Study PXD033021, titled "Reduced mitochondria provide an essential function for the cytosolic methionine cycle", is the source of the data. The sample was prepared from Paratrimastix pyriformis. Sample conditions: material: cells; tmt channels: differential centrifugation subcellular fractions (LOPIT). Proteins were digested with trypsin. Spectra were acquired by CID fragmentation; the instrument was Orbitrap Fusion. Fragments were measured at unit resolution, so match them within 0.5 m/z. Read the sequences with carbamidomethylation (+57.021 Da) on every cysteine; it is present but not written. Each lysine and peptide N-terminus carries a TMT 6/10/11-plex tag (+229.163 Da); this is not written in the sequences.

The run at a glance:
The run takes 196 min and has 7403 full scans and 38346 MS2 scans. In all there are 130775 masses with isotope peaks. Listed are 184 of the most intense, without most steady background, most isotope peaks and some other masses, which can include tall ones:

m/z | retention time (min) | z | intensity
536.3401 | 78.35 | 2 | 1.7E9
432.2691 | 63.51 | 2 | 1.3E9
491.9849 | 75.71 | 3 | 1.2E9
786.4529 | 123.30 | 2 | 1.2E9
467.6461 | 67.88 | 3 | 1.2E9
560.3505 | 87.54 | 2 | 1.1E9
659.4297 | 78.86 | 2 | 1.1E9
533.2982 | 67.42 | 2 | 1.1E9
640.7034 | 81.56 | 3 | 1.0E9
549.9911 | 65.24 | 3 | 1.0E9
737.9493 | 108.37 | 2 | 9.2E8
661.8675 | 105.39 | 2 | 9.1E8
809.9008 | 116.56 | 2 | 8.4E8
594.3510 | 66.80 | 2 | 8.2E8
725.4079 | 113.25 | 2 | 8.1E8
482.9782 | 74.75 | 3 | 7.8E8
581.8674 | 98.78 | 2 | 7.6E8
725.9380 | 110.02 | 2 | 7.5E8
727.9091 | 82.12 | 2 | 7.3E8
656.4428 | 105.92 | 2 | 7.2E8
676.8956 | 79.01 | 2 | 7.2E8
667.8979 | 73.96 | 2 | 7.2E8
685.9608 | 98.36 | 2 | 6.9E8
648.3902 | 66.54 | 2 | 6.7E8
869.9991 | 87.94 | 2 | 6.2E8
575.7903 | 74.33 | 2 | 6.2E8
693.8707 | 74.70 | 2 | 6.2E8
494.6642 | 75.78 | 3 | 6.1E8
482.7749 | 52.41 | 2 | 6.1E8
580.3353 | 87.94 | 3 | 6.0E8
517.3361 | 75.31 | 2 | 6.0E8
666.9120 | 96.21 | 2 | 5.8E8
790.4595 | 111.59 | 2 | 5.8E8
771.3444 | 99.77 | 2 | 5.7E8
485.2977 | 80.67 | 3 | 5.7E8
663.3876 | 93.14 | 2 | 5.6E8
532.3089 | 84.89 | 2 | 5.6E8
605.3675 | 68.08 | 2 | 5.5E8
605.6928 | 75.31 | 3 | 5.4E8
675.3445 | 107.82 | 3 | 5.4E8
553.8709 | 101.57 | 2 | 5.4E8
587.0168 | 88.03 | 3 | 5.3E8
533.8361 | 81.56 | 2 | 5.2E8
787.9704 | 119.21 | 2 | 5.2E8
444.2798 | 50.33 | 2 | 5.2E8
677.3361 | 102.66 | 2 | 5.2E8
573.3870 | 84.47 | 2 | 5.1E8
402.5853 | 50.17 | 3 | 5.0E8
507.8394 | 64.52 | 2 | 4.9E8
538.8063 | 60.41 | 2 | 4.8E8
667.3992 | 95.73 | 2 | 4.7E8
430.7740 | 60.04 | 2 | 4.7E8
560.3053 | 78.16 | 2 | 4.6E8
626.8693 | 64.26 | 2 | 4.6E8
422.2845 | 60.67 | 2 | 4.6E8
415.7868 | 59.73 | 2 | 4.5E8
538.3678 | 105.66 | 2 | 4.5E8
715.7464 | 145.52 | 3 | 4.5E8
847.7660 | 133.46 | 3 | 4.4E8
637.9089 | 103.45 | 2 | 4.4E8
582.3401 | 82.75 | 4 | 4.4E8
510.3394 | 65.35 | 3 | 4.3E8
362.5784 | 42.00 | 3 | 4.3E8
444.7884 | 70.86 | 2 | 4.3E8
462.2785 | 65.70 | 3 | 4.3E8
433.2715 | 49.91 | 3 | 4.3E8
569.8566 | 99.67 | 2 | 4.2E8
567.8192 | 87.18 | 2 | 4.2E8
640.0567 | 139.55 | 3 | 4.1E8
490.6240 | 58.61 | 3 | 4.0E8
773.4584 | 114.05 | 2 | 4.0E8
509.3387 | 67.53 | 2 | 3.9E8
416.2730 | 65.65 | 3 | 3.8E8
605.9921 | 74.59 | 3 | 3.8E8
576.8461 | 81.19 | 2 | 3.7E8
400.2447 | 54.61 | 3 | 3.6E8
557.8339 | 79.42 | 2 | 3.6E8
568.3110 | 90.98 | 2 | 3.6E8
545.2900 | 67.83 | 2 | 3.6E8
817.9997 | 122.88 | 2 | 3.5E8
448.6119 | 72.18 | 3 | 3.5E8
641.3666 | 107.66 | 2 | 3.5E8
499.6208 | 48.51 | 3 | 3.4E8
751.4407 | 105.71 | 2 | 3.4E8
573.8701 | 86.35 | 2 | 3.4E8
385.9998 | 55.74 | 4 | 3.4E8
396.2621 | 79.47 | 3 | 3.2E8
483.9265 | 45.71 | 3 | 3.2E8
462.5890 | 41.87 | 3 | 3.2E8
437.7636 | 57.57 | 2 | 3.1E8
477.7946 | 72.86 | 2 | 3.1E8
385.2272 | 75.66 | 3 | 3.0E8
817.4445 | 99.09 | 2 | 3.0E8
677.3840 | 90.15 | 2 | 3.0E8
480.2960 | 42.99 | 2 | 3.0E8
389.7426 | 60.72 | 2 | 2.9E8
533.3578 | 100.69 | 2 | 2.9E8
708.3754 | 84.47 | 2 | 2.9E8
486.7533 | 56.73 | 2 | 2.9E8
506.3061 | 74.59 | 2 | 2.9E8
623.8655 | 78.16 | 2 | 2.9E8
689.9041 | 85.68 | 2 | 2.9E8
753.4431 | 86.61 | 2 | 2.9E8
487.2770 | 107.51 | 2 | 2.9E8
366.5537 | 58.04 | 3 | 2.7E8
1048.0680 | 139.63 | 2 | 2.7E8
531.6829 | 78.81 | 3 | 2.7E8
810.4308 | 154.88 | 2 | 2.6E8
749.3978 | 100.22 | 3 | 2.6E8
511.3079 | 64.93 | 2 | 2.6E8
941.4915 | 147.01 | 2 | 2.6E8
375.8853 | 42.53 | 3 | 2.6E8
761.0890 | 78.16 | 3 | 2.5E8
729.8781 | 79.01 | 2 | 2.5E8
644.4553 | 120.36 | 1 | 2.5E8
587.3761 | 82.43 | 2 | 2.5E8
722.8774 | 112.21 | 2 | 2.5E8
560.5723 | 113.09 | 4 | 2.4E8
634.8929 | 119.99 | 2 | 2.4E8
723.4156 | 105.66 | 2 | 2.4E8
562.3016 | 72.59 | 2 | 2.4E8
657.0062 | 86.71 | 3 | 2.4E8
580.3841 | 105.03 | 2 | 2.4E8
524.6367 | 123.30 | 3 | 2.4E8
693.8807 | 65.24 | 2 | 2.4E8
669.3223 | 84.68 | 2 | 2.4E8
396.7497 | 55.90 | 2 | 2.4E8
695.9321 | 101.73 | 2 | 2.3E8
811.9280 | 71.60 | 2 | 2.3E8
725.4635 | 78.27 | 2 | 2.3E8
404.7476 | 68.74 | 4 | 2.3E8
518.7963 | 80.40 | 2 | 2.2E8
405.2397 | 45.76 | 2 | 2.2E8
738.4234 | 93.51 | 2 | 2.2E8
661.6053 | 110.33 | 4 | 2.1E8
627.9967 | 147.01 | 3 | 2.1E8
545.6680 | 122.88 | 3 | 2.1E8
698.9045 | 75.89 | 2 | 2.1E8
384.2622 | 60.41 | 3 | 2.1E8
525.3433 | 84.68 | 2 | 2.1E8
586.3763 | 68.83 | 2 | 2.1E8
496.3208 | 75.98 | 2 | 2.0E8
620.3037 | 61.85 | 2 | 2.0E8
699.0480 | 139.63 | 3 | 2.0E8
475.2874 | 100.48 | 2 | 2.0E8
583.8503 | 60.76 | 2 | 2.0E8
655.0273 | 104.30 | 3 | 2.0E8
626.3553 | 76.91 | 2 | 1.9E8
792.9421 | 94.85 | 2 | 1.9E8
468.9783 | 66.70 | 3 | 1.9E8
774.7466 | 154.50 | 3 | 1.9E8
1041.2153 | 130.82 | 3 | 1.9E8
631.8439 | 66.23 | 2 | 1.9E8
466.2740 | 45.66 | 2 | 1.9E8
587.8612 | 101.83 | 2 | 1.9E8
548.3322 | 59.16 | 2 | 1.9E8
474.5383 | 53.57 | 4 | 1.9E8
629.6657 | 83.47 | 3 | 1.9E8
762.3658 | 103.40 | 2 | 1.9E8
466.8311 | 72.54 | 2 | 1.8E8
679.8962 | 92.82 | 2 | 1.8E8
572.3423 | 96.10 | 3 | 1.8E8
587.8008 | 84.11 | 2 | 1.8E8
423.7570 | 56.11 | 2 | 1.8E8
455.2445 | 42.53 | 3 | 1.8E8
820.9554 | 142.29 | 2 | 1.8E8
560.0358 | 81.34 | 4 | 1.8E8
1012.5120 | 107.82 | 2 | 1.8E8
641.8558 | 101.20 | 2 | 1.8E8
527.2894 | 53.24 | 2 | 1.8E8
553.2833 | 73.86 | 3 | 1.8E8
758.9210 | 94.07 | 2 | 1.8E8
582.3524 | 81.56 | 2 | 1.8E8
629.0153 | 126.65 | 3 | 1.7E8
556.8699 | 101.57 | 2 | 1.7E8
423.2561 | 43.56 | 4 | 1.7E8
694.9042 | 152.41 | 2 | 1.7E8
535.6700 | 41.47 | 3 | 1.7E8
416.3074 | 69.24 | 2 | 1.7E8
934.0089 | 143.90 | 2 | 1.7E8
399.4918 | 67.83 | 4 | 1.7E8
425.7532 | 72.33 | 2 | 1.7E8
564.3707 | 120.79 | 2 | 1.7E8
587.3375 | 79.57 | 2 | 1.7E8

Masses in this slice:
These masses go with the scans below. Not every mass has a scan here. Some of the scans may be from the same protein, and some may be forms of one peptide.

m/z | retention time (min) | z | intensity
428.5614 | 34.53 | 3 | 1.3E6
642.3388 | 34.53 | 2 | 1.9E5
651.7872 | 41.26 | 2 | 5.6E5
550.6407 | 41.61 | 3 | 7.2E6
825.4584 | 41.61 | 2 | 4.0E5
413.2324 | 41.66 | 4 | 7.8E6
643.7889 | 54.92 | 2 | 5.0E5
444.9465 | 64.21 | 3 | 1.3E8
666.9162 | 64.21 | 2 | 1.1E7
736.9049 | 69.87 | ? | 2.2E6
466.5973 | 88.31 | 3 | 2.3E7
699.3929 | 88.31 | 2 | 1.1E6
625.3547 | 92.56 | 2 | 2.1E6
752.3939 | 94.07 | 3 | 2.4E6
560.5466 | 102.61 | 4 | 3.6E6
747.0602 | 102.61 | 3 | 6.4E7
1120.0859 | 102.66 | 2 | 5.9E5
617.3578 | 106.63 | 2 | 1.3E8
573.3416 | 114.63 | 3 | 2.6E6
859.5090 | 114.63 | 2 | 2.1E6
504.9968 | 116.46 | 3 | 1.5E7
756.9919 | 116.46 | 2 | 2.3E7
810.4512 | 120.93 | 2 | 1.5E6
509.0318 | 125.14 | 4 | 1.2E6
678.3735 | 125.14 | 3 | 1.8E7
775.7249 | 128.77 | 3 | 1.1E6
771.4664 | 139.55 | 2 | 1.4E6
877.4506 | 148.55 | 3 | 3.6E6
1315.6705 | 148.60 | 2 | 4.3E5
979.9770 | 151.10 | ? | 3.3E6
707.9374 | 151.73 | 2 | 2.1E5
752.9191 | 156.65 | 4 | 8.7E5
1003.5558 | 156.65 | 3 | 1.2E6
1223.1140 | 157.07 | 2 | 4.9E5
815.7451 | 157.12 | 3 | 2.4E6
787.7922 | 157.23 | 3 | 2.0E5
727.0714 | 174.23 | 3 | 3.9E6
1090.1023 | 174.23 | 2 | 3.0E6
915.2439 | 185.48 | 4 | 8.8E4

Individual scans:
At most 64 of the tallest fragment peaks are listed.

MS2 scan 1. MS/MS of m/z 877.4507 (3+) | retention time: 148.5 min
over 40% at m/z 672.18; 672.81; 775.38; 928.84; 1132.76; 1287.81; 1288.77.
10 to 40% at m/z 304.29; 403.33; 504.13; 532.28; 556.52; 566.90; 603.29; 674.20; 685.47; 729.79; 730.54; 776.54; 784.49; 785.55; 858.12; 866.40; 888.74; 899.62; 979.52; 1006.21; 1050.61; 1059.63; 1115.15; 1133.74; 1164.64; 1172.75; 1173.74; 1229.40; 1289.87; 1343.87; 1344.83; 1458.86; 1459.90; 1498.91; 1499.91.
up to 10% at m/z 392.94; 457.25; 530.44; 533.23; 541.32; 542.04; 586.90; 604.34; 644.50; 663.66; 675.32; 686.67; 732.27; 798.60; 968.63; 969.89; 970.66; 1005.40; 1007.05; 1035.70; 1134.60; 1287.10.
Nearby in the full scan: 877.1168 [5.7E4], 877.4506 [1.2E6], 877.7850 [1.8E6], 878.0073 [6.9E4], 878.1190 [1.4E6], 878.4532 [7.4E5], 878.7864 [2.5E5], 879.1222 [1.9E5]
Proposed peptides:
- NLVEVDCLDPNPFITAAEVER (confident, 99%)
Ion assignments: 304.29: y2, 403.33: y3, 532.28: y4, 603.29: y5, 674.20: y6, 775.38: y7, 888.74: y8, 1035.70: y9, 1132.76: y10, 566.90: y10++, 1343.87: y12, 672.81: y12++, 1458.86: y13, 729.79: y13++, 866.40: y15++, 457.25: b2, 556.52: b3, 685.47: b4, 784.49: b5, 392.94: b5++, 899.62: b6, 1059.63: b7, 530.44: b7++, 1172.75: b8, 1287.81: b9, 644.50: b9++, 1498.91: b11, 798.60: b12++, 928.84: b14++, 663.66: y12-H2O++, 533.23: y4 M+1, 604.34: y5 M+1, 675.32: y6 M+1, 686.67: b4 M+1, 776.54: y7 M+1, 785.55: b5 M+1, 1133.74: y10 M+1, 1173.74: b8 M+1, 1288.77: b9 M+1, 1344.83: y12 M+1, 1499.91: b11 M+1

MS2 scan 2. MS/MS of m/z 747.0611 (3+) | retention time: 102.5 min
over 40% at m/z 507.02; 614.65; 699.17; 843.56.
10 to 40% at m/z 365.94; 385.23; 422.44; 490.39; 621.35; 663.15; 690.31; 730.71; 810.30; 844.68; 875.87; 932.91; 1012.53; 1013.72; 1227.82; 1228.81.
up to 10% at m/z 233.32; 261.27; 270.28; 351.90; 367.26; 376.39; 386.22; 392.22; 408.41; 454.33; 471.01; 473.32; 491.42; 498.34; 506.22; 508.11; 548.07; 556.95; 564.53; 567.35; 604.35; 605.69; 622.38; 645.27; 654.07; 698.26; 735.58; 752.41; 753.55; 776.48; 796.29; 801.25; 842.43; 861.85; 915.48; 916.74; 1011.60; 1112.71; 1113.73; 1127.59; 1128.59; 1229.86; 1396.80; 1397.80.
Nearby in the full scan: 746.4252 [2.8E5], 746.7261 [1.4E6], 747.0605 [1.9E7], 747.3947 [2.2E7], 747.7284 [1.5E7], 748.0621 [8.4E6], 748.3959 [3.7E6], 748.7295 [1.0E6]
Proposed peptides:
- SHLYIPATDPYMMNK (confident, 99%)
Ion assignments: 376.39: y1, 490.39: y2, 621.35: y3, 752.41: y4, 915.48: y5, 1012.53: y6, 1127.59: y7, 564.53: y7++, 1228.81: y8, 1396.80: y10, 699.17: y10++, 454.33: b2, 567.35: b3, 730.71: b4, 365.94: b4++, 843.56: b5, 422.44: b5++, 471.01: b6++, 1011.60: b7, 1112.71: b8, 556.95: b8++, 1227.82: b9, 614.65: b9++, 663.15: b10++, 810.30: b12++, 875.87: b13++, 932.91: b14++, 654.07: b10-H2O++, 690.31: y10-H2O++ or y10-NH3++, 735.58: b11-H2O++ or y4-NH3, 491.42: y2 M+1, 622.38: y3 M+1, 753.55: y4 M+1, 844.68: b5 M+1, 1013.72: y6 M+1, 1128.59: y7 M+1, 1229.86: y8 M+1

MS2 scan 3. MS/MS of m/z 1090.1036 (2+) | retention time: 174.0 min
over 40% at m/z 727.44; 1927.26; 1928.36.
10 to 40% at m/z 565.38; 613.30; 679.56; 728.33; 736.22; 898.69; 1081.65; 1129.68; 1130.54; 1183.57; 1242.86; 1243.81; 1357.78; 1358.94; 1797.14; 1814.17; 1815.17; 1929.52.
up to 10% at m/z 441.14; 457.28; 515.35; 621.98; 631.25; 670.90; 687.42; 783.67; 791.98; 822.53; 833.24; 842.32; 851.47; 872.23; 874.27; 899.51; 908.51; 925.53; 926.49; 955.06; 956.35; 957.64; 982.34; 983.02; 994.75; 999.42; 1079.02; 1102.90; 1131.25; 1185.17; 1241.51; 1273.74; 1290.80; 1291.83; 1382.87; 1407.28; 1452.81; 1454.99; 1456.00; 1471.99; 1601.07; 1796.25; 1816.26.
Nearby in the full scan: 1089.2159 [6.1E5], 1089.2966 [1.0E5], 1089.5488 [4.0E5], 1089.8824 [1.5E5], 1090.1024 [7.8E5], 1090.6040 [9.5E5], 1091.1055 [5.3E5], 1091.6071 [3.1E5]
Proposed peptides:
- INGVNPTGFLDLETILPH (confident, 99%)
Ion assignments: 822.53: y7, 457.28: b2, 613.30: b4, 727.44: b5, 925.53: b7, 1129.68: b9, 1242.86: b10, 1357.78: b11, 1814.17: b15, 1927.26: b16, 908.51: b7-NH3, 1797.14: b15-NH3, 728.33: b5 M+1, 926.49: b7 M+1, 1243.81: b10 M+1

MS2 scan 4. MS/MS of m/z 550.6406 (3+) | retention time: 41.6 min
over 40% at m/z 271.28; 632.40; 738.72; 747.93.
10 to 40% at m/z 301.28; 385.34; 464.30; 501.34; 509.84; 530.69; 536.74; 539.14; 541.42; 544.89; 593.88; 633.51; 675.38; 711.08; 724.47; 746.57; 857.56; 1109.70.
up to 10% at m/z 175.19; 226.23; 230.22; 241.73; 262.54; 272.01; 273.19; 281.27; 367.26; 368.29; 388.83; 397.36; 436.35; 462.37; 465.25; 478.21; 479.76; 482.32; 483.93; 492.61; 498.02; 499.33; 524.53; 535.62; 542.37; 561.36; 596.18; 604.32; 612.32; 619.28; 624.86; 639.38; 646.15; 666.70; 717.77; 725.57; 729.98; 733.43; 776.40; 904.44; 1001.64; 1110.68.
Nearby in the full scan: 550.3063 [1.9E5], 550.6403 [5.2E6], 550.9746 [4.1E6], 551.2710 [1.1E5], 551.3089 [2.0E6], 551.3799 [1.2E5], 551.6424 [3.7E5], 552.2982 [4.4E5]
Proposed peptides:
- AYPAPQHDRPLR (confident, 99%)
Ion assignments: 175.19: y1, 385.34: y3, 541.42: y4, 397.36: y6++, 509.84: y8++, 593.88: y10++, 675.38: y11++, 301.28: b1, 464.30: b2, 561.36: b3, 632.40: b4, 857.56: b6, 498.02: b7++, 1109.70: b8, 738.72: b11++, 639.38: y5-NH3, 1001.64: y8-NH3, 273.19: a1, 436.35: a2, 271.28: y4++ or y2-NH3, 544.89: precursor-H2O+++, 465.25: b2 M+1, 542.37: y4 M+1, 1110.68: b8 M+1

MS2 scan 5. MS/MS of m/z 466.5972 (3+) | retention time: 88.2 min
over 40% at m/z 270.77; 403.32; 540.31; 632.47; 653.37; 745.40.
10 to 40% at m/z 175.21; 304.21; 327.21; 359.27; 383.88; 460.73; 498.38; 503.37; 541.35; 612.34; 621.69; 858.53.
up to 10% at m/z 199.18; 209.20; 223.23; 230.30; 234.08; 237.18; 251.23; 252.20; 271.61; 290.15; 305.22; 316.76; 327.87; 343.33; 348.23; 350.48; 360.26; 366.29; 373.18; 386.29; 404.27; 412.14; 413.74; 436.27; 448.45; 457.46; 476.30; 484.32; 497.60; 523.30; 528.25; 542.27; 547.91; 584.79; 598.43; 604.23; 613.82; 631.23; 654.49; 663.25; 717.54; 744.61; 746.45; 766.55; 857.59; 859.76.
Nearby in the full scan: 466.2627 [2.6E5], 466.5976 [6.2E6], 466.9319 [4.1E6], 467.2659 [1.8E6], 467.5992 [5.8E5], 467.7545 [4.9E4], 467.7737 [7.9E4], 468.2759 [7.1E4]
Proposed peptides:
- ICEILHVER (confident, 99%)
Ion assignments: 175.21: y1, 304.21: y2, 403.32: y3, 540.31: y4, 270.77: y4++, 653.37: y5, 327.21: y5++, 766.55: y6, 383.88: y6++, 528.25: y8++, 343.33: b1, 503.37: b2, 632.47: b3, 745.40: b4, 373.18: b4++, 858.53: b5, 498.38: b6++, 547.91: b7++, 612.34: b8++, 460.73: precursor-H2O+++, 404.27: y3 M+1, 541.35: y4 M+1, 654.49: y5 M+1, 746.45: b4 M+1

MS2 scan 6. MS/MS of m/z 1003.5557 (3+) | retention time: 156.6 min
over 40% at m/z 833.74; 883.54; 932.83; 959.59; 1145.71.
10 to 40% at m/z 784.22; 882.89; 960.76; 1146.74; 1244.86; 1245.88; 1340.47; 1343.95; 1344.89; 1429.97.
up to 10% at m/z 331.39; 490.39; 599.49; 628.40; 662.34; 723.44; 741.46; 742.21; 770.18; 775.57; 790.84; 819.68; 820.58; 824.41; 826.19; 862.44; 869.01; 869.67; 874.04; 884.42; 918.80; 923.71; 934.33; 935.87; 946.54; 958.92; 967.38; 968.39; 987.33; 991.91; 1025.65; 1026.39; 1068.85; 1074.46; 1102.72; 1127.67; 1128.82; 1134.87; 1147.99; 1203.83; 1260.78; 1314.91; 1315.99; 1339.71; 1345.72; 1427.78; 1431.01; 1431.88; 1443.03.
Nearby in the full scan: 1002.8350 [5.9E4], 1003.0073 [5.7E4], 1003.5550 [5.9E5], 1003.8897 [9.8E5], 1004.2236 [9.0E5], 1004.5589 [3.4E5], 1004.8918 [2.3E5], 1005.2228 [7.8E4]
Proposed peptides:
- TPISIPETFVDHVVVWPSLGDNK (confident, 99%)
Ion assignments: 490.39: y2, 662.34: y4, 775.57: y5, 862.44: y6, 959.59: y7, 1145.71: y8, 1244.86: y9, 1343.95: y10, 1443.03: y11, 1134.87: y18++, 1339.71: y22++, 331.39: b1, 628.40: b4, 741.46: b5, 1068.85: b8, 1314.91: b10, 1429.97: b11, 784.22: b12++, 833.74: b13++, 882.89: b14++, 932.83: b15++, 1025.65: b16++, 1127.67: y8-H2O, 723.44: b5-H2O, 960.76: y7 M+1, 1146.74: y8 M+1, 1245.88: y9 M+1, 1344.89: y10 M+1, 1431.01: b11 M+1

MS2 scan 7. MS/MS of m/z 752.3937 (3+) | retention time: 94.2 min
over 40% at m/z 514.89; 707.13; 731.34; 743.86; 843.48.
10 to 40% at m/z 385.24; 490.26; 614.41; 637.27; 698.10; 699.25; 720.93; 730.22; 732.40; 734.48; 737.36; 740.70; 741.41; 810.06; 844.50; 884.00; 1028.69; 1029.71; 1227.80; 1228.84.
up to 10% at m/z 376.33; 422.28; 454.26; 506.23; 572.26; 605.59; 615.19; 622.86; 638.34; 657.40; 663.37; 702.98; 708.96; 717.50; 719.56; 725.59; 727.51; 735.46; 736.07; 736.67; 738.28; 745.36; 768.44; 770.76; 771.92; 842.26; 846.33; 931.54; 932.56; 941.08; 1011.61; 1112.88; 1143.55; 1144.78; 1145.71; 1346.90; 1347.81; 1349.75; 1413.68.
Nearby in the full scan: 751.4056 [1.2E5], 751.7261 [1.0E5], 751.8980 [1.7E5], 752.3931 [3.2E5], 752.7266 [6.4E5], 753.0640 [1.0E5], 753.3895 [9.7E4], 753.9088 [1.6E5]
Compared with scan 2, this peptide measures about 16.00 Da heavier. Recurring here: scan 2's b5, b5++, b7, b9, b9++, b12++, y1 and y2. Moved by the same mass, divided by the ion's charge: that scan's y3 to 637.27, y4 to 768.44, y6 to 1028.69, y7 to 1143.55, y7++ to 572.26.
Proposed peptides:
- SHLYIPATDPYMM(ox)NK (confident, 98%)
Ion assignments: 376.33: y1, 490.26: y2, 637.27: y3, 768.44: y4, 1028.69: y6, 514.89: y6++, 1143.55: y7, 572.26: y7++, 622.86: y8++, 707.13: y10++, 454.26: b2, 730.22: b4, 843.48: b5, 422.28: b5++, 1011.61: b7, 506.23: b7++, 1227.80: b9, 614.41: b9++, 810.06: b12++, 698.10: y10-H2O++, 638.34: y3 M+1, 844.50: b5 M+1, 1029.71: y6 M+1, 1228.84: b9 M+1

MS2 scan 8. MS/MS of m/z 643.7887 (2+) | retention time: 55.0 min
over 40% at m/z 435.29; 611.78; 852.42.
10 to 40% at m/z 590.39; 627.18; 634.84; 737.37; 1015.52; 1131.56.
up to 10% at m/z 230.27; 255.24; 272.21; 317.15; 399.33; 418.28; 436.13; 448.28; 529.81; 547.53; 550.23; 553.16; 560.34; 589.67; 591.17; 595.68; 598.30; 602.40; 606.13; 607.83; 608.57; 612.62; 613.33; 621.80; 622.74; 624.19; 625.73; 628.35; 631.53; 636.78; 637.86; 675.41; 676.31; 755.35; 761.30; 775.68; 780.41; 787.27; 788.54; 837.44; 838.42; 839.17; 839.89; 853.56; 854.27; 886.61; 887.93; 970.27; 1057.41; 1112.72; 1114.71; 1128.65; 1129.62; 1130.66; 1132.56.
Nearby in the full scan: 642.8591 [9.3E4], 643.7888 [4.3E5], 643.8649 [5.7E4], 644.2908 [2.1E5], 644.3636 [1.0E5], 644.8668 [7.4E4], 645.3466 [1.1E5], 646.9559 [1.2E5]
Proposed peptides:
- SMCEDYPR (confident, 99%)
Ion assignments: 272.21: y2, 435.29: y3, 550.23: y4, 317.15: b1, 448.28: b2, 737.37: b4, 852.42: b5, 1015.52: b6, 255.24: y2-NH3, 418.28: y3-NH3, 590.39: b3-H2O, 634.84: precursor-H2O++, 436.13: y3 M+1, 853.56: b5 M+1

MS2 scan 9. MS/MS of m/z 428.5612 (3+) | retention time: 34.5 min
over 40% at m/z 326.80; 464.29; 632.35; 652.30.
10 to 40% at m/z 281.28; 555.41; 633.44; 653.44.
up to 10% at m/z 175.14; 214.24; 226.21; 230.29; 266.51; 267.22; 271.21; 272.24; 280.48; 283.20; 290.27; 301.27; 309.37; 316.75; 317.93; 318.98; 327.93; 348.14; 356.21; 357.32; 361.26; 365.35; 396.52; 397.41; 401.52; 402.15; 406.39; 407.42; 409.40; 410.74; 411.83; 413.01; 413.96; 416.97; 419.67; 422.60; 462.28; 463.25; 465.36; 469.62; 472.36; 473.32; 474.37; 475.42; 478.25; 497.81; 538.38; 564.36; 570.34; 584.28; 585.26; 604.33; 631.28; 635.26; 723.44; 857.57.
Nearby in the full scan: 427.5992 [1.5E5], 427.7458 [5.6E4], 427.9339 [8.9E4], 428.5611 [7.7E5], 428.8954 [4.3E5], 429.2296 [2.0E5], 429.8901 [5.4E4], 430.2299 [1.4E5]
Relative to scan 4, the neutral mass is about 366.24 Da lighter. The peaks in common include that scan's b2, b4, b7++ and y1. Moved by the same mass, divided by the ion's charge: that scan's y8++ to 326.80 (y5++ here), y10++ to 410.74 (y7++ here).
Proposed peptides:
- AYPAPQHDR (confident, 99%)
Ion assignments: 175.14: y1, 290.27: y2, 652.30: y5, 326.80: y5++, 410.74: y7++, 464.29: b2, 281.28: b3++, 632.35: b4, 316.75: b4++, 497.81: b7++, 555.41: b8++ or y4, 465.36: b2 M+1, 633.44: b4 M+1, 653.44: y5 M+1

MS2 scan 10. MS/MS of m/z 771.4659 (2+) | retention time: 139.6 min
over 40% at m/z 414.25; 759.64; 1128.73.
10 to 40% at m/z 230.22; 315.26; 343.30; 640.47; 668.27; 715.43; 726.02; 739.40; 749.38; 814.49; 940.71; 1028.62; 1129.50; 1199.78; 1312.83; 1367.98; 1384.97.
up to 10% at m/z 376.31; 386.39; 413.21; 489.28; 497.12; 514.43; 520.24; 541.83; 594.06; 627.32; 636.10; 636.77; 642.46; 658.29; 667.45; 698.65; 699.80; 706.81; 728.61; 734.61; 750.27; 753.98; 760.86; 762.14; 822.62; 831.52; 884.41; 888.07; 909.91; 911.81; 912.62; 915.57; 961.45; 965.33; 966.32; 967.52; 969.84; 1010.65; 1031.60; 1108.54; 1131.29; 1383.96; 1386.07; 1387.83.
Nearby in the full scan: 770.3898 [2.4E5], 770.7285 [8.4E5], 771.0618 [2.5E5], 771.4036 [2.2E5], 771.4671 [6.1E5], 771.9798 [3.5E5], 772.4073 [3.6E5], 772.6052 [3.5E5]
Proposed peptides:
- LAPFGVTLPLER (confident, 99%)
Ion assignments: 514.43: y4, 627.32: y5, 728.61: y6, 884.41: y8, 1031.60: y9, 1128.73: y10, 1199.78: y11, 343.30: b1, 414.25: b2, 658.29: b4, 715.43: b5, 814.49: b6, 915.57: b7, 1028.62: b8, 1367.98: b11, 640.47: b4-H2O, 1010.65: b8-H2O, 315.26: a1, 386.39: a2

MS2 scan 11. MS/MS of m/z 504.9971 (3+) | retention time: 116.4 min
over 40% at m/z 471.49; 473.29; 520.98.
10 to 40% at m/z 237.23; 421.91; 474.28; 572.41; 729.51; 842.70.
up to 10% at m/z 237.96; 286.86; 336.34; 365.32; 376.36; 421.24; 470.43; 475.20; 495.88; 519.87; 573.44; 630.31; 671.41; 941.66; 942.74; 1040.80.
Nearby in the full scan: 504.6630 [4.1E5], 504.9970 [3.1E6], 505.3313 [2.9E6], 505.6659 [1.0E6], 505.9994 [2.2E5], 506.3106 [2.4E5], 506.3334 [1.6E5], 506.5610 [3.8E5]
Proposed peptides:
- ATIDVIVVPK (confident, 99%)
Ion assignments: 376.36: y1, 473.29: y2, 237.23: y2++, 572.41: y3, 286.86: y3++, 671.41: y4, 630.31: b4, 729.51: b5, 365.32: b5++, 842.70: b6, 421.91: b6++, 941.66: b7, 471.49: b7++, 1040.80: b8, 520.98: b8++, 474.28: y2 M+1, 573.44: y3 M+1, 942.74: b7 M+1

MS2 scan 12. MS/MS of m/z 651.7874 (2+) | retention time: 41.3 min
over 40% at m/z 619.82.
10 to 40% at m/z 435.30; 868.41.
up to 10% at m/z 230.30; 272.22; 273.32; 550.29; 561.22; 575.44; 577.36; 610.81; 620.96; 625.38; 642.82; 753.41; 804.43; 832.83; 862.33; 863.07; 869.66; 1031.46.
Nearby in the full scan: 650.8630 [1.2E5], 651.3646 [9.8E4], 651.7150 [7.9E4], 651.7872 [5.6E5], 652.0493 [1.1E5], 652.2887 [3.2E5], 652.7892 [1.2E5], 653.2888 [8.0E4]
Compared with scan 8, this peptide measures about 16.00 Da heavier. Shared peaks include scan 8's y2, y3 and y4. Moved by the same mass: scan 8's b4 to 753.41, b5 to 868.41, b6 to 1031.46.
Proposed peptides:
- SM(ox)CEDYPR (fairly confident, 90%)
Ion assignments: 272.22: y2, 435.30: y3, 550.29: y4, 753.41: b4, 868.41: b5, 1031.46: b6, 642.82: precursor-H2O++

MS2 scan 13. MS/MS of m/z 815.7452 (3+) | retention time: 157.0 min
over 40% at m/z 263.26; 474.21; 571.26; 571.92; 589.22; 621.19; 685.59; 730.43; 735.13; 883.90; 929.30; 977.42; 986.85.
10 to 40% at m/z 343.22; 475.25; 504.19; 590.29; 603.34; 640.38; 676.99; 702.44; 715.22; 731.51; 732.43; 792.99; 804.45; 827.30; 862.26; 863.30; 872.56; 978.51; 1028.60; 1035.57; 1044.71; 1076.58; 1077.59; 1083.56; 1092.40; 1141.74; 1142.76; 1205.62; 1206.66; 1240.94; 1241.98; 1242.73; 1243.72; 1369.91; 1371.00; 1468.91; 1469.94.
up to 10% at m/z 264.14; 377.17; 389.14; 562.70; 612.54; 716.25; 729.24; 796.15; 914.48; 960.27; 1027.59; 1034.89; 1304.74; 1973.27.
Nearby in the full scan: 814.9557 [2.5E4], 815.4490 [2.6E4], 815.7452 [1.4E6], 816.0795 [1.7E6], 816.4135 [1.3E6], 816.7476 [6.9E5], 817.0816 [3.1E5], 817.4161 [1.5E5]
Proposed peptides:
- ITTGQPSNLVEVDCLDPNPF (confident, 99%)
Ion assignments: 263.26: y2, 377.17: y3, 474.21: y4, 589.22: y5, 702.44: y6, 862.26: y7, 977.42: y8, 1076.58: y9, 1205.62: y10, 1304.74: y11, 343.22: b1, 730.43: b5, 827.30: b6, 914.48: b7, 1028.60: b8, 1141.74: b9, 1240.94: b10, 621.19: b10++, 1369.91: b11, 685.59: b11++, 1468.91: b12, 735.13: b12++, 872.56: b14++, 929.30: b15++, 986.85: b16++, 1034.89: b17++, 1092.40: b18++, 960.27: y8-NH3, 571.26: y5-H2O or b9++, 475.25: y4 M+1, 590.29: y5 M+1, 731.51: b5 M+1, 1077.59: y9 M+1, 1142.76: b9 M+1, 1206.66: y10 M+1, 1241.98: b10 M+1, 1371.00: b11 M+1

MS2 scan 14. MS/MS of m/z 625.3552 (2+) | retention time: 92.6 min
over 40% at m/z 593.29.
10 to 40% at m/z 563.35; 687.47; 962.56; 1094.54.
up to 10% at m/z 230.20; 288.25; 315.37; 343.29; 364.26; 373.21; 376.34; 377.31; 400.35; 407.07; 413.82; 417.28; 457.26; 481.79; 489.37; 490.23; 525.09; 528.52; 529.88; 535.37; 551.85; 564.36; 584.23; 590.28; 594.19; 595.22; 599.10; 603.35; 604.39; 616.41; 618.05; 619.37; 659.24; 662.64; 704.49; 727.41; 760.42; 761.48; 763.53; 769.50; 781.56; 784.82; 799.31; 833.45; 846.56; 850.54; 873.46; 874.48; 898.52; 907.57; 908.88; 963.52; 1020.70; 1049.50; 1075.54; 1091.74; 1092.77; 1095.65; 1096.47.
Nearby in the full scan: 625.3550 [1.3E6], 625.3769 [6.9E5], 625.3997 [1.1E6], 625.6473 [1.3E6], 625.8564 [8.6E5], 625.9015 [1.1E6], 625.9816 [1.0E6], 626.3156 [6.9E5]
Proposed peptides:
- LM(ox)TIEELR (confident, 99%)
Ion assignments: 288.25: y2, 417.28: y3, 760.42: y6, 907.57: y7, 343.29: b1, 490.23: b2, 704.49: b4, 833.45: b5, 962.56: b6, 1075.54: b7, 400.35: y3-NH3, 687.47: b4-NH3, 315.37: a1, 563.35: a3, 616.41: precursor-H2O++, 761.48: y6 M+1, 963.52: b6 M+1

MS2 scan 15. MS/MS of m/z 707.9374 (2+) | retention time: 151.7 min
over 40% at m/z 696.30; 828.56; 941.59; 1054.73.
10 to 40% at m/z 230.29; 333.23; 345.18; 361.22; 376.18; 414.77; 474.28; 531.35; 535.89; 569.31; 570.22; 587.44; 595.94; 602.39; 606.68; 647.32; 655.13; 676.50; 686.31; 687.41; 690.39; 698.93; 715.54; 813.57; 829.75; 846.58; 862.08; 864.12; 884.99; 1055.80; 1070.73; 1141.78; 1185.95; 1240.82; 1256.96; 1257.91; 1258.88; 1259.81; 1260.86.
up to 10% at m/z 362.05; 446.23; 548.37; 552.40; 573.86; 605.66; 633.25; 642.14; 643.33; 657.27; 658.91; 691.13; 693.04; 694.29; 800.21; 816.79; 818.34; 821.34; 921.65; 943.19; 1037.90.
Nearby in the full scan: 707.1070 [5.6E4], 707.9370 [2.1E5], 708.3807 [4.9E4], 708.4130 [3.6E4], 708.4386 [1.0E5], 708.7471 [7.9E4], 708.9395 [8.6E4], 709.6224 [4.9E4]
Proposed peptides:
- MLGALILEAVR (confident, 99%)
Ion assignments: 345.18: y3, 587.44: y5, 813.57: y7, 941.59: y9, 1054.73: y10, 361.22: b1, 531.35: b3, 602.39: b4, 715.54: b5, 828.56: b6, 1070.73: b8, 1141.78: b9, 1240.82: b10, 333.23: a1, 474.28: y4 or b2, 698.93: precursor-H2O++, 362.05: b1 M+1, 829.75: b6 M+1, 1055.80: y10 M+1

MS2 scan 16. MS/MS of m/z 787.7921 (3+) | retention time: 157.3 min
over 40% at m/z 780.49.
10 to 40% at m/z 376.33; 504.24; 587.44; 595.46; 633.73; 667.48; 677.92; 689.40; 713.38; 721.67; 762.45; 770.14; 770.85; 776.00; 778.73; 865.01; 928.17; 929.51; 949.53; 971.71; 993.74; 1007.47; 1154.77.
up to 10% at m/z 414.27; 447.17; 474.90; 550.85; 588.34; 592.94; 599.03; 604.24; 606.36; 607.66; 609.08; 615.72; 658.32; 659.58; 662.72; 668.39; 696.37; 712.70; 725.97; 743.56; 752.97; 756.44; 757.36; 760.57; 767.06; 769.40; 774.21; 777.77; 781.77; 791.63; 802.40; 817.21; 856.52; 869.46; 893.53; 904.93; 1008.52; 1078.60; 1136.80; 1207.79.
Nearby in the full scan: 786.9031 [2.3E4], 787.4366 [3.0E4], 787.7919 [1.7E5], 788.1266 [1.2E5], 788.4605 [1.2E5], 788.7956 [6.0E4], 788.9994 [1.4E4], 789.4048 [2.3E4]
Proposed peptides:
- ALPGVIPASTAFNLFEQK (confident, 99%)
Ion assignments: 376.33: y1, 504.24: y2, 780.49: y4, 893.53: y5, 1007.47: y6, 1154.77: y7, 414.27: b2, 667.48: b5, 1136.80: b10, 677.92: b12++, 865.01: b15++, 929.51: b16++, 993.74: b17++, 595.46: b11-H2O++, 725.97: b13-H2O++, 762.45: y4-H2O or b6-H2O, 1008.52: y6 M+1

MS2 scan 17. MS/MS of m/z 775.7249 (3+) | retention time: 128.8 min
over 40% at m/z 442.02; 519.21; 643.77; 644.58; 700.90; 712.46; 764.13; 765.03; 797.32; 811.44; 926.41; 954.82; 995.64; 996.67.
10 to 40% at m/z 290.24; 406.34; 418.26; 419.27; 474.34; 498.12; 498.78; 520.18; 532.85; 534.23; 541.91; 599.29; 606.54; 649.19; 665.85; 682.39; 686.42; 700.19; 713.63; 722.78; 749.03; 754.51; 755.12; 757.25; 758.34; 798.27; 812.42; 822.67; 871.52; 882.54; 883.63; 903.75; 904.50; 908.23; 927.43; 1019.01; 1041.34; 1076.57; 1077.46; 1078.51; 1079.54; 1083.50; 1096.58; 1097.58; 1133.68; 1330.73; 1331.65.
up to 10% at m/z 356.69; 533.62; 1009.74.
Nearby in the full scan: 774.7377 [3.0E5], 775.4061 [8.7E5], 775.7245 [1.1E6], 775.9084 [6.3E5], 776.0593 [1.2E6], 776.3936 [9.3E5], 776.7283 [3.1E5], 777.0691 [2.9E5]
Proposed peptides:
- ASPNIVAISM(ox)GLEDYTQDR (confident, 99%)
Ion assignments: 290.24: y2, 418.26: y3, 519.21: y4, 682.39: y5, 797.32: y6, 926.41: y7, 1096.58: y9, 1330.73: y11, 665.85: y11++, 722.78: y12++, 758.34: y13++, 599.29: b4, 712.46: b5, 811.44: b6, 882.54: b7, 995.64: b8, 541.91: b9++, 643.77: b11++, 765.03: b13++, 822.67: b14++, 954.82: b16++, 1019.01: b17++, 749.03: y13-H2O++, 532.85: b9-H2O++, 606.54: b10-H2O++, 1009.74: b17-H2O++, 419.27: y3 M+1, 520.18: y4 M+1, 713.63: b5 M+1, 798.27: y6 M+1, 812.42: b6 M+1, 883.63: b7 M+1, 927.43: y7 M+1, 996.67: b8 M+1, 1097.58: y9 M+1

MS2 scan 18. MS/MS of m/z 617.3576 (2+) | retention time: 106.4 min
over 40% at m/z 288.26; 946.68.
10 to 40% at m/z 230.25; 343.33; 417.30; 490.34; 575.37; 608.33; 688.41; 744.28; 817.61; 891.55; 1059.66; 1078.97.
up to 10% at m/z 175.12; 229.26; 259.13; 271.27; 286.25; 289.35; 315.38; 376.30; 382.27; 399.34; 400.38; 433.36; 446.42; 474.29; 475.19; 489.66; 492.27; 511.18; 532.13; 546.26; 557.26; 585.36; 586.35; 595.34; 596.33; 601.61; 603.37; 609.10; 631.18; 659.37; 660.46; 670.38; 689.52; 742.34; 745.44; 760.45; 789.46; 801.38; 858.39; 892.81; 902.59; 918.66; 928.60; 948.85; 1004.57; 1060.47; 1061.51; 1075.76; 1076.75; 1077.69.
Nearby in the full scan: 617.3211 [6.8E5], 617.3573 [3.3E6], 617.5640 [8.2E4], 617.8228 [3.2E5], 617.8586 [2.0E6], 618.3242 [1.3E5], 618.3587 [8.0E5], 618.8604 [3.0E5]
Relative to scan 14, this peptide measures about 16.00 Da lighter. Recurring here: that scan's b1, y2, y3 and y6. Moved by the same mass: scan 14's b2 to 474.29, b4 to 688.41, b5 to 817.61, b6 to 946.68, b7 to 1059.66.
Proposed peptides:
- LMTIEELR (confident, 99%)
Ion assignments: 175.12: y1, 288.26: y2, 417.30: y3, 546.26: y4, 659.37: y5, 760.45: y6, 891.55: y7, 343.33: b1, 474.29: b2, 575.37: b3, 688.41: b4, 817.61: b5, 946.68: b6, 1059.66: b7, 271.27: y2-NH3, 557.26: b3-H2O, 670.38: b4-H2O, 315.38: a1, 789.46: a5, 918.66: a6, 608.33: precursor-H2O++, 475.19: b2 M+1, 689.52: b4 M+1, 1060.47: b7 M+1

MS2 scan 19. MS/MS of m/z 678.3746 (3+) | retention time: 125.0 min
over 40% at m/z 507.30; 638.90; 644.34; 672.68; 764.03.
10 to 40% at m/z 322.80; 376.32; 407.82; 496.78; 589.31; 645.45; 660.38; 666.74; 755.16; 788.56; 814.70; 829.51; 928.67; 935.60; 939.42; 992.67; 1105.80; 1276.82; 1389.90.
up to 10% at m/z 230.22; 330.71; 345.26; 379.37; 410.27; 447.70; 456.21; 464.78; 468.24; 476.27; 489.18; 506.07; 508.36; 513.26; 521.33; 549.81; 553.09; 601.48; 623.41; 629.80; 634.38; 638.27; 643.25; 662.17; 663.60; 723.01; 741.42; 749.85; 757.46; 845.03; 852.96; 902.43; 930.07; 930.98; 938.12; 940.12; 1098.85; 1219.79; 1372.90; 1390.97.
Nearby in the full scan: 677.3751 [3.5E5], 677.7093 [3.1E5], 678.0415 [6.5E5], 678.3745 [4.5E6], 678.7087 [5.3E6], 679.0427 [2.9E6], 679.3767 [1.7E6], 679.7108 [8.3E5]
Proposed peptides:
- DMLAQFGLNGIHMK (confident, 99%)
Ion assignments: 376.32: y1, 507.30: y2, 644.34: y3, 322.80: y3++, 757.46: y4, 379.37: y4++, 814.70: y5, 407.82: y5++, 928.67: y6, 464.78: y6++, 1098.85: y8, 623.41: y9++, 723.01: y11++, 845.03: y13++, 345.26: b1, 476.27: b2, 589.31: b3, 660.38: b4, 788.56: b5, 935.60: b6, 992.67: b7, 496.78: b7++, 1105.80: b8, 1219.79: b9, 1276.82: b10, 638.90: b10++, 1389.90: b11, 764.03: b12++, 829.51: b13++, 601.48: b9-H2O++, 755.16: b12-H2O++, 672.68: precursor-H2O+++, 508.36: y2 M+1, 645.45: y3 M+1, 1390.97: b11 M+1

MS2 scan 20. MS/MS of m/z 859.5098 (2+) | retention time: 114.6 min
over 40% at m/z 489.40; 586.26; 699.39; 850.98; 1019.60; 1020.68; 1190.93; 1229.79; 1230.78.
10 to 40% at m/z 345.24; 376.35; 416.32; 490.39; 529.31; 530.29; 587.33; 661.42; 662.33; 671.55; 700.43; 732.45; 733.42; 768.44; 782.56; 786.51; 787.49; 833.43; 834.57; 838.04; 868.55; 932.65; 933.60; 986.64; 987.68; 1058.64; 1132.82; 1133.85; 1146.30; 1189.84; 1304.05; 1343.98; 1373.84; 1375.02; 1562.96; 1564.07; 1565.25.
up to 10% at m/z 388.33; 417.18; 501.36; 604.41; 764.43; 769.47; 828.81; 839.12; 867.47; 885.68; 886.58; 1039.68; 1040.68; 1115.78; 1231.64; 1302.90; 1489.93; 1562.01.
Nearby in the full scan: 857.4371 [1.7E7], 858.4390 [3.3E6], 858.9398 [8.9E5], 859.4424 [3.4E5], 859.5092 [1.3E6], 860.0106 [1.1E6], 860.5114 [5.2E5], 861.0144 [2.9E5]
Proposed peptides:
- DALGISVTAGDLK (confident, 99%)
Ion assignments: 376.35: y1, 489.40: y2, 604.41: y3, 661.42: y4, 732.45: y5, 833.43: y6, 932.65: y7, 1019.60: y8, 1132.82: y9, 1189.84: y10, 1302.90: y11, 1373.84: y12, 345.24: b1, 416.32: b2, 529.31: b3, 586.26: b4, 699.39: b5, 786.51: b6, 885.68: b7, 986.64: b8, 1229.79: b11, 1115.78: y9-NH3, 768.44: b6-H2O, 867.47: b7-H2O, 1039.68: b9-H2O, 388.33: a2, 501.36: a3, 671.55: a5, 850.98: precursor-H2O++, 417.18: b2 M+1, 490.39: y2 M+1, 530.29: b3 M+1, 587.33: b4 M+1, 662.33: y4 M+1, 769.47: b6-H2O M+1, 987.68: b8 M+1

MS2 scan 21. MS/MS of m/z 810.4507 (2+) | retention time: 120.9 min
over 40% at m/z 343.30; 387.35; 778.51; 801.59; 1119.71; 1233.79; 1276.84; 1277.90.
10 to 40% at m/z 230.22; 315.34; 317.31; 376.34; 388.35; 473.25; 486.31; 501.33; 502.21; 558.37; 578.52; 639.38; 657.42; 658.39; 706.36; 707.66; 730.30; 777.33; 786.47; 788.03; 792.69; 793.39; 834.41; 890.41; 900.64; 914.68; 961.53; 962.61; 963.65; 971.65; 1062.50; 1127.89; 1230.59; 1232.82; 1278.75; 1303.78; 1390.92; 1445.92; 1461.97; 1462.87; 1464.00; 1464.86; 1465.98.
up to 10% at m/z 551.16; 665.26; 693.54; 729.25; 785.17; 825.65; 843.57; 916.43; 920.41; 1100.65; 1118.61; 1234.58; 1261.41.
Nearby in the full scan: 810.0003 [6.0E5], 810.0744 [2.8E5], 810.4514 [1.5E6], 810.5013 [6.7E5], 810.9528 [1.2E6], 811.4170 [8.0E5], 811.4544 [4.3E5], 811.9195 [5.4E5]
Proposed peptides:
- SALGVENAFDIVR (confident, 99%)
Ion assignments: 387.35: y3, 834.41: y7, 963.65: y8, 1062.50: y9, 1119.71: y10, 1232.82: y11, 1303.78: y12, 317.31: b1, 501.33: b3, 558.37: b4, 657.42: b5, 786.47: b6, 900.64: b7, 971.65: b8, 1118.61: b9, 1233.79: b10, 1445.92: b12, 639.38: b5-H2O, 1100.65: b9-H2O, 473.25: a3 or y8-H2O++, 801.59: precursor-H2O++, 658.39: b5 M+1

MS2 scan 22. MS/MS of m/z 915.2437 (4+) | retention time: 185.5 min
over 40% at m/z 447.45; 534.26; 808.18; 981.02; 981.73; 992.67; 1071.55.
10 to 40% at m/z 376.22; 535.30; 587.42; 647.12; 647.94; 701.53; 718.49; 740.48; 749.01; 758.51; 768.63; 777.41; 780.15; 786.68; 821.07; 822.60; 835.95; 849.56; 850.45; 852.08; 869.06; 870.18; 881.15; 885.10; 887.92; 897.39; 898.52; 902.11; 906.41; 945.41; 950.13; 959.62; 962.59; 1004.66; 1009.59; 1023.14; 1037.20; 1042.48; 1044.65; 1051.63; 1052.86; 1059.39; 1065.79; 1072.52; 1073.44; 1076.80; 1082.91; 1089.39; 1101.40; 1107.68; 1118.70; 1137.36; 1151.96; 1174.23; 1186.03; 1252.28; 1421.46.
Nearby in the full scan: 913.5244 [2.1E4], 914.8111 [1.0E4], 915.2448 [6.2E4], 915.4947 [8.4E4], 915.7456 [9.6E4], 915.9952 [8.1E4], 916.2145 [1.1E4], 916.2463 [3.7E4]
Proposed peptides:
- LM(ox)DALGLLTNDLVFQAGSGGTSLTSMTALSAK (fairly confident, 90%)
Ion assignments: 376.22: y1, 534.26: y3, 718.49: y5, 749.01: y13++, 777.41: y14++, 821.07: y15++, 849.56: y16++, 885.10: y17++, 1186.03: y22++, 959.62: b7, 758.51: b12++, 981.02: b16++, 1009.59: b17++, 535.30: y3 M+1

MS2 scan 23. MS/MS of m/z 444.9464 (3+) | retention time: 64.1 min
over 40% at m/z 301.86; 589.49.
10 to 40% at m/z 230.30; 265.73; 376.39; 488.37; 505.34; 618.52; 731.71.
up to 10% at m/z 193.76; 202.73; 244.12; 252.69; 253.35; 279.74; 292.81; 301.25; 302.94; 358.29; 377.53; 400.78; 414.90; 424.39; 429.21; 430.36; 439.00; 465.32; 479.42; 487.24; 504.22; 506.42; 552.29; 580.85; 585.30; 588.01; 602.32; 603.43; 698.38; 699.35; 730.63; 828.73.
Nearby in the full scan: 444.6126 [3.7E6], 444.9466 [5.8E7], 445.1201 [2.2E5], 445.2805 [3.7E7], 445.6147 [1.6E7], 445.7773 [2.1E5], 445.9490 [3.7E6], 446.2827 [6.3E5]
Proposed peptides:
- RTDLLEK (confident, 99%)
Ion assignments: 376.39: y1, 505.34: y2, 253.35: y2++, 618.52: y3, 731.71: y4, 301.86: b3++, 828.73: b5, 479.42: b6++, 488.37: y2-NH3, 414.90: b5++ or y5-H2O++, 377.53: y1 M+1, 506.42: y2 M+1

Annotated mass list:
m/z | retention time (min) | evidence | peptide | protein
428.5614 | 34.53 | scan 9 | AYPAPQHDR | Citrate lyase alpha chain (A0ABQ8U7X2)
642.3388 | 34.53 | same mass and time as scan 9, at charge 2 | AYPAPQHDR | Citrate lyase alpha chain (A0ABQ8U7X2)
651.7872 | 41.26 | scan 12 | SM(ox)CEDYPR | Citrate lyase alpha chain (A0ABQ8U7X2)
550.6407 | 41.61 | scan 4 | AYPAPQHDRPLR | Citrate lyase alpha chain (A0ABQ8U7X2)
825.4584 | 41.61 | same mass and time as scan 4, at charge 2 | AYPAPQHDRPLR | Citrate lyase alpha chain (A0ABQ8U7X2)
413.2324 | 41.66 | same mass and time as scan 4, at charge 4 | AYPAPQHDRPLR | Citrate lyase alpha chain (A0ABQ8U7X2)
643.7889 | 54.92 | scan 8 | SMCEDYPR | Citrate lyase alpha chain (A0ABQ8U7X2)
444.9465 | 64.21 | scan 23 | RTDLLEK | Citrate lyase alpha chain (A0ABQ8U7X2)
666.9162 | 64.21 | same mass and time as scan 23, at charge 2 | RTDLLEK | Citrate lyase alpha chain (A0ABQ8U7X2)
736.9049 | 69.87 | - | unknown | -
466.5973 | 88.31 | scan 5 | ICEILHVER | Citrate lyase alpha chain (A0ABQ8U7X2)
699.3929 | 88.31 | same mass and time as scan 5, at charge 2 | ICEILHVER | Citrate lyase alpha chain (A0ABQ8U7X2)
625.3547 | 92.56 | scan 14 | LM(ox)TIEELR | Citrate lyase alpha chain (A0ABQ8U7X2)
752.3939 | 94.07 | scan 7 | SHLYIPATDPYMM(ox)NK | Citrate lyase alpha chain (A0ABQ8U7X2)
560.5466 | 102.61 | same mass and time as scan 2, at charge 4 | SHLYIPATDPYMMNK | Citrate lyase alpha chain (A0ABQ8U7X2)
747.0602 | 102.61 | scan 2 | SHLYIPATDPYMMNK | Citrate lyase alpha chain (A0ABQ8U7X2)
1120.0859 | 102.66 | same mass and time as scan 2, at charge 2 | SHLYIPATDPYMMNK | Citrate lyase alpha chain (A0ABQ8U7X2)
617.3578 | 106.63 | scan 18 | LMTIEELR | Citrate lyase alpha chain (A0ABQ8U7X2)
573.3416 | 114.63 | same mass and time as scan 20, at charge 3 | DALGISVTAGDLK | Citrate lyase alpha chain (A0ABQ8U7X2)
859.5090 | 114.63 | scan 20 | DALGISVTAGDLK | Citrate lyase alpha chain (A0ABQ8U7X2)
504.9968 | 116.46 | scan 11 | ATIDVIVVPK | Citrate lyase alpha chain (A0ABQ8U7X2)
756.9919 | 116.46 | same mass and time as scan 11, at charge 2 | ATIDVIVVPK | Citrate lyase alpha chain (A0ABQ8U7X2)
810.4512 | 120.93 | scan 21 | SALGVENAFDIVR | Citrate lyase alpha chain (A0ABQ8U7X2)
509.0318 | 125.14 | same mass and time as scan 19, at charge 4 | DMLAQFGLNGIHMK | Citrate lyase alpha chain (A0ABQ8U7X2)
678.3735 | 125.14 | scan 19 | DMLAQFGLNGIHMK | Citrate lyase alpha chain (A0ABQ8U7X2)
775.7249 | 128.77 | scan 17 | ASPNIVAISM(ox)GLEDYTQDR | Citrate lyase alpha chain (A0ABQ8U7X2)
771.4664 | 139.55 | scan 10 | LAPFGVTLPLER | Uncharacterized protein (A0ABQ8UAA4)
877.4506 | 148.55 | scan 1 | NLVEVDCLDPNPFITAAEVER | Citrate lyase alpha chain (A0ABQ8U7X2)
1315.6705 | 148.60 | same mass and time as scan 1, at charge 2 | NLVEVDCLDPNPFITAAEVER | Citrate lyase alpha chain (A0ABQ8U7X2)
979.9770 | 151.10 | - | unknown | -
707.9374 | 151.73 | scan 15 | MLGALILEAVR | Uncharacterized protein (A0ABQ8UAA4)
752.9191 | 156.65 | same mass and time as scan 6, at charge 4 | TPISIPETFVDHVVVWPSLGDNK | Citrate lyase alpha chain (A0ABQ8U7X2)
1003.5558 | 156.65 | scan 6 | TPISIPETFVDHVVVWPSLGDNK | Citrate lyase alpha chain (A0ABQ8U7X2)
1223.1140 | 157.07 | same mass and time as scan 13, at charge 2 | ITTGQPSNLVEVDCLDPNPF | Citrate lyase alpha chain (A0ABQ8U7X2)
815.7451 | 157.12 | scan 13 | ITTGQPSNLVEVDCLDPNPF | Citrate lyase alpha chain (A0ABQ8U7X2)
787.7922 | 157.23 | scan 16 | ALPGVIPASTAFNLFEQK | Citrate lyase alpha chain (A0ABQ8U7X2)
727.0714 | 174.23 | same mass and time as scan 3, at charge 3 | INGVNPTGFLDLETILPH | Citrate lyase alpha chain (A0ABQ8U7X2)
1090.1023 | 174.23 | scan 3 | INGVNPTGFLDLETILPH | Citrate lyase alpha chain (A0ABQ8U7X2)
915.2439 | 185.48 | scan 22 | LM(ox)DALGLLTNDLVFQAGSGGTSLTSMTALSAK | Citrate lyase alpha chain (A0ABQ8U7X2)

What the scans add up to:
- Scans 1, 2, 3, 4, 5, 6, 7, 8, 9, 11, 12, 13, 14, 16, 17, 18, 19, 20, 21, 22 and 23: 18 peptides of Citrate lyase alpha chain (PAPYR_9652, A0ABQ8U7X2). These scans cover residues 147-159, 235-257, 282-313, 357-364, 472-478, 491-498, 606-633, 637-650, 672-701, 703-717, 765-792, 806-814 and 825-856 of its 1005 residues.
- Scans 10 and 15: 2 peptides of Uncharacterized protein (PAPYR_8600, A0ABQ8UAA4). These scans cover residues 801-812 and 1499-1509 of its 1777 residues.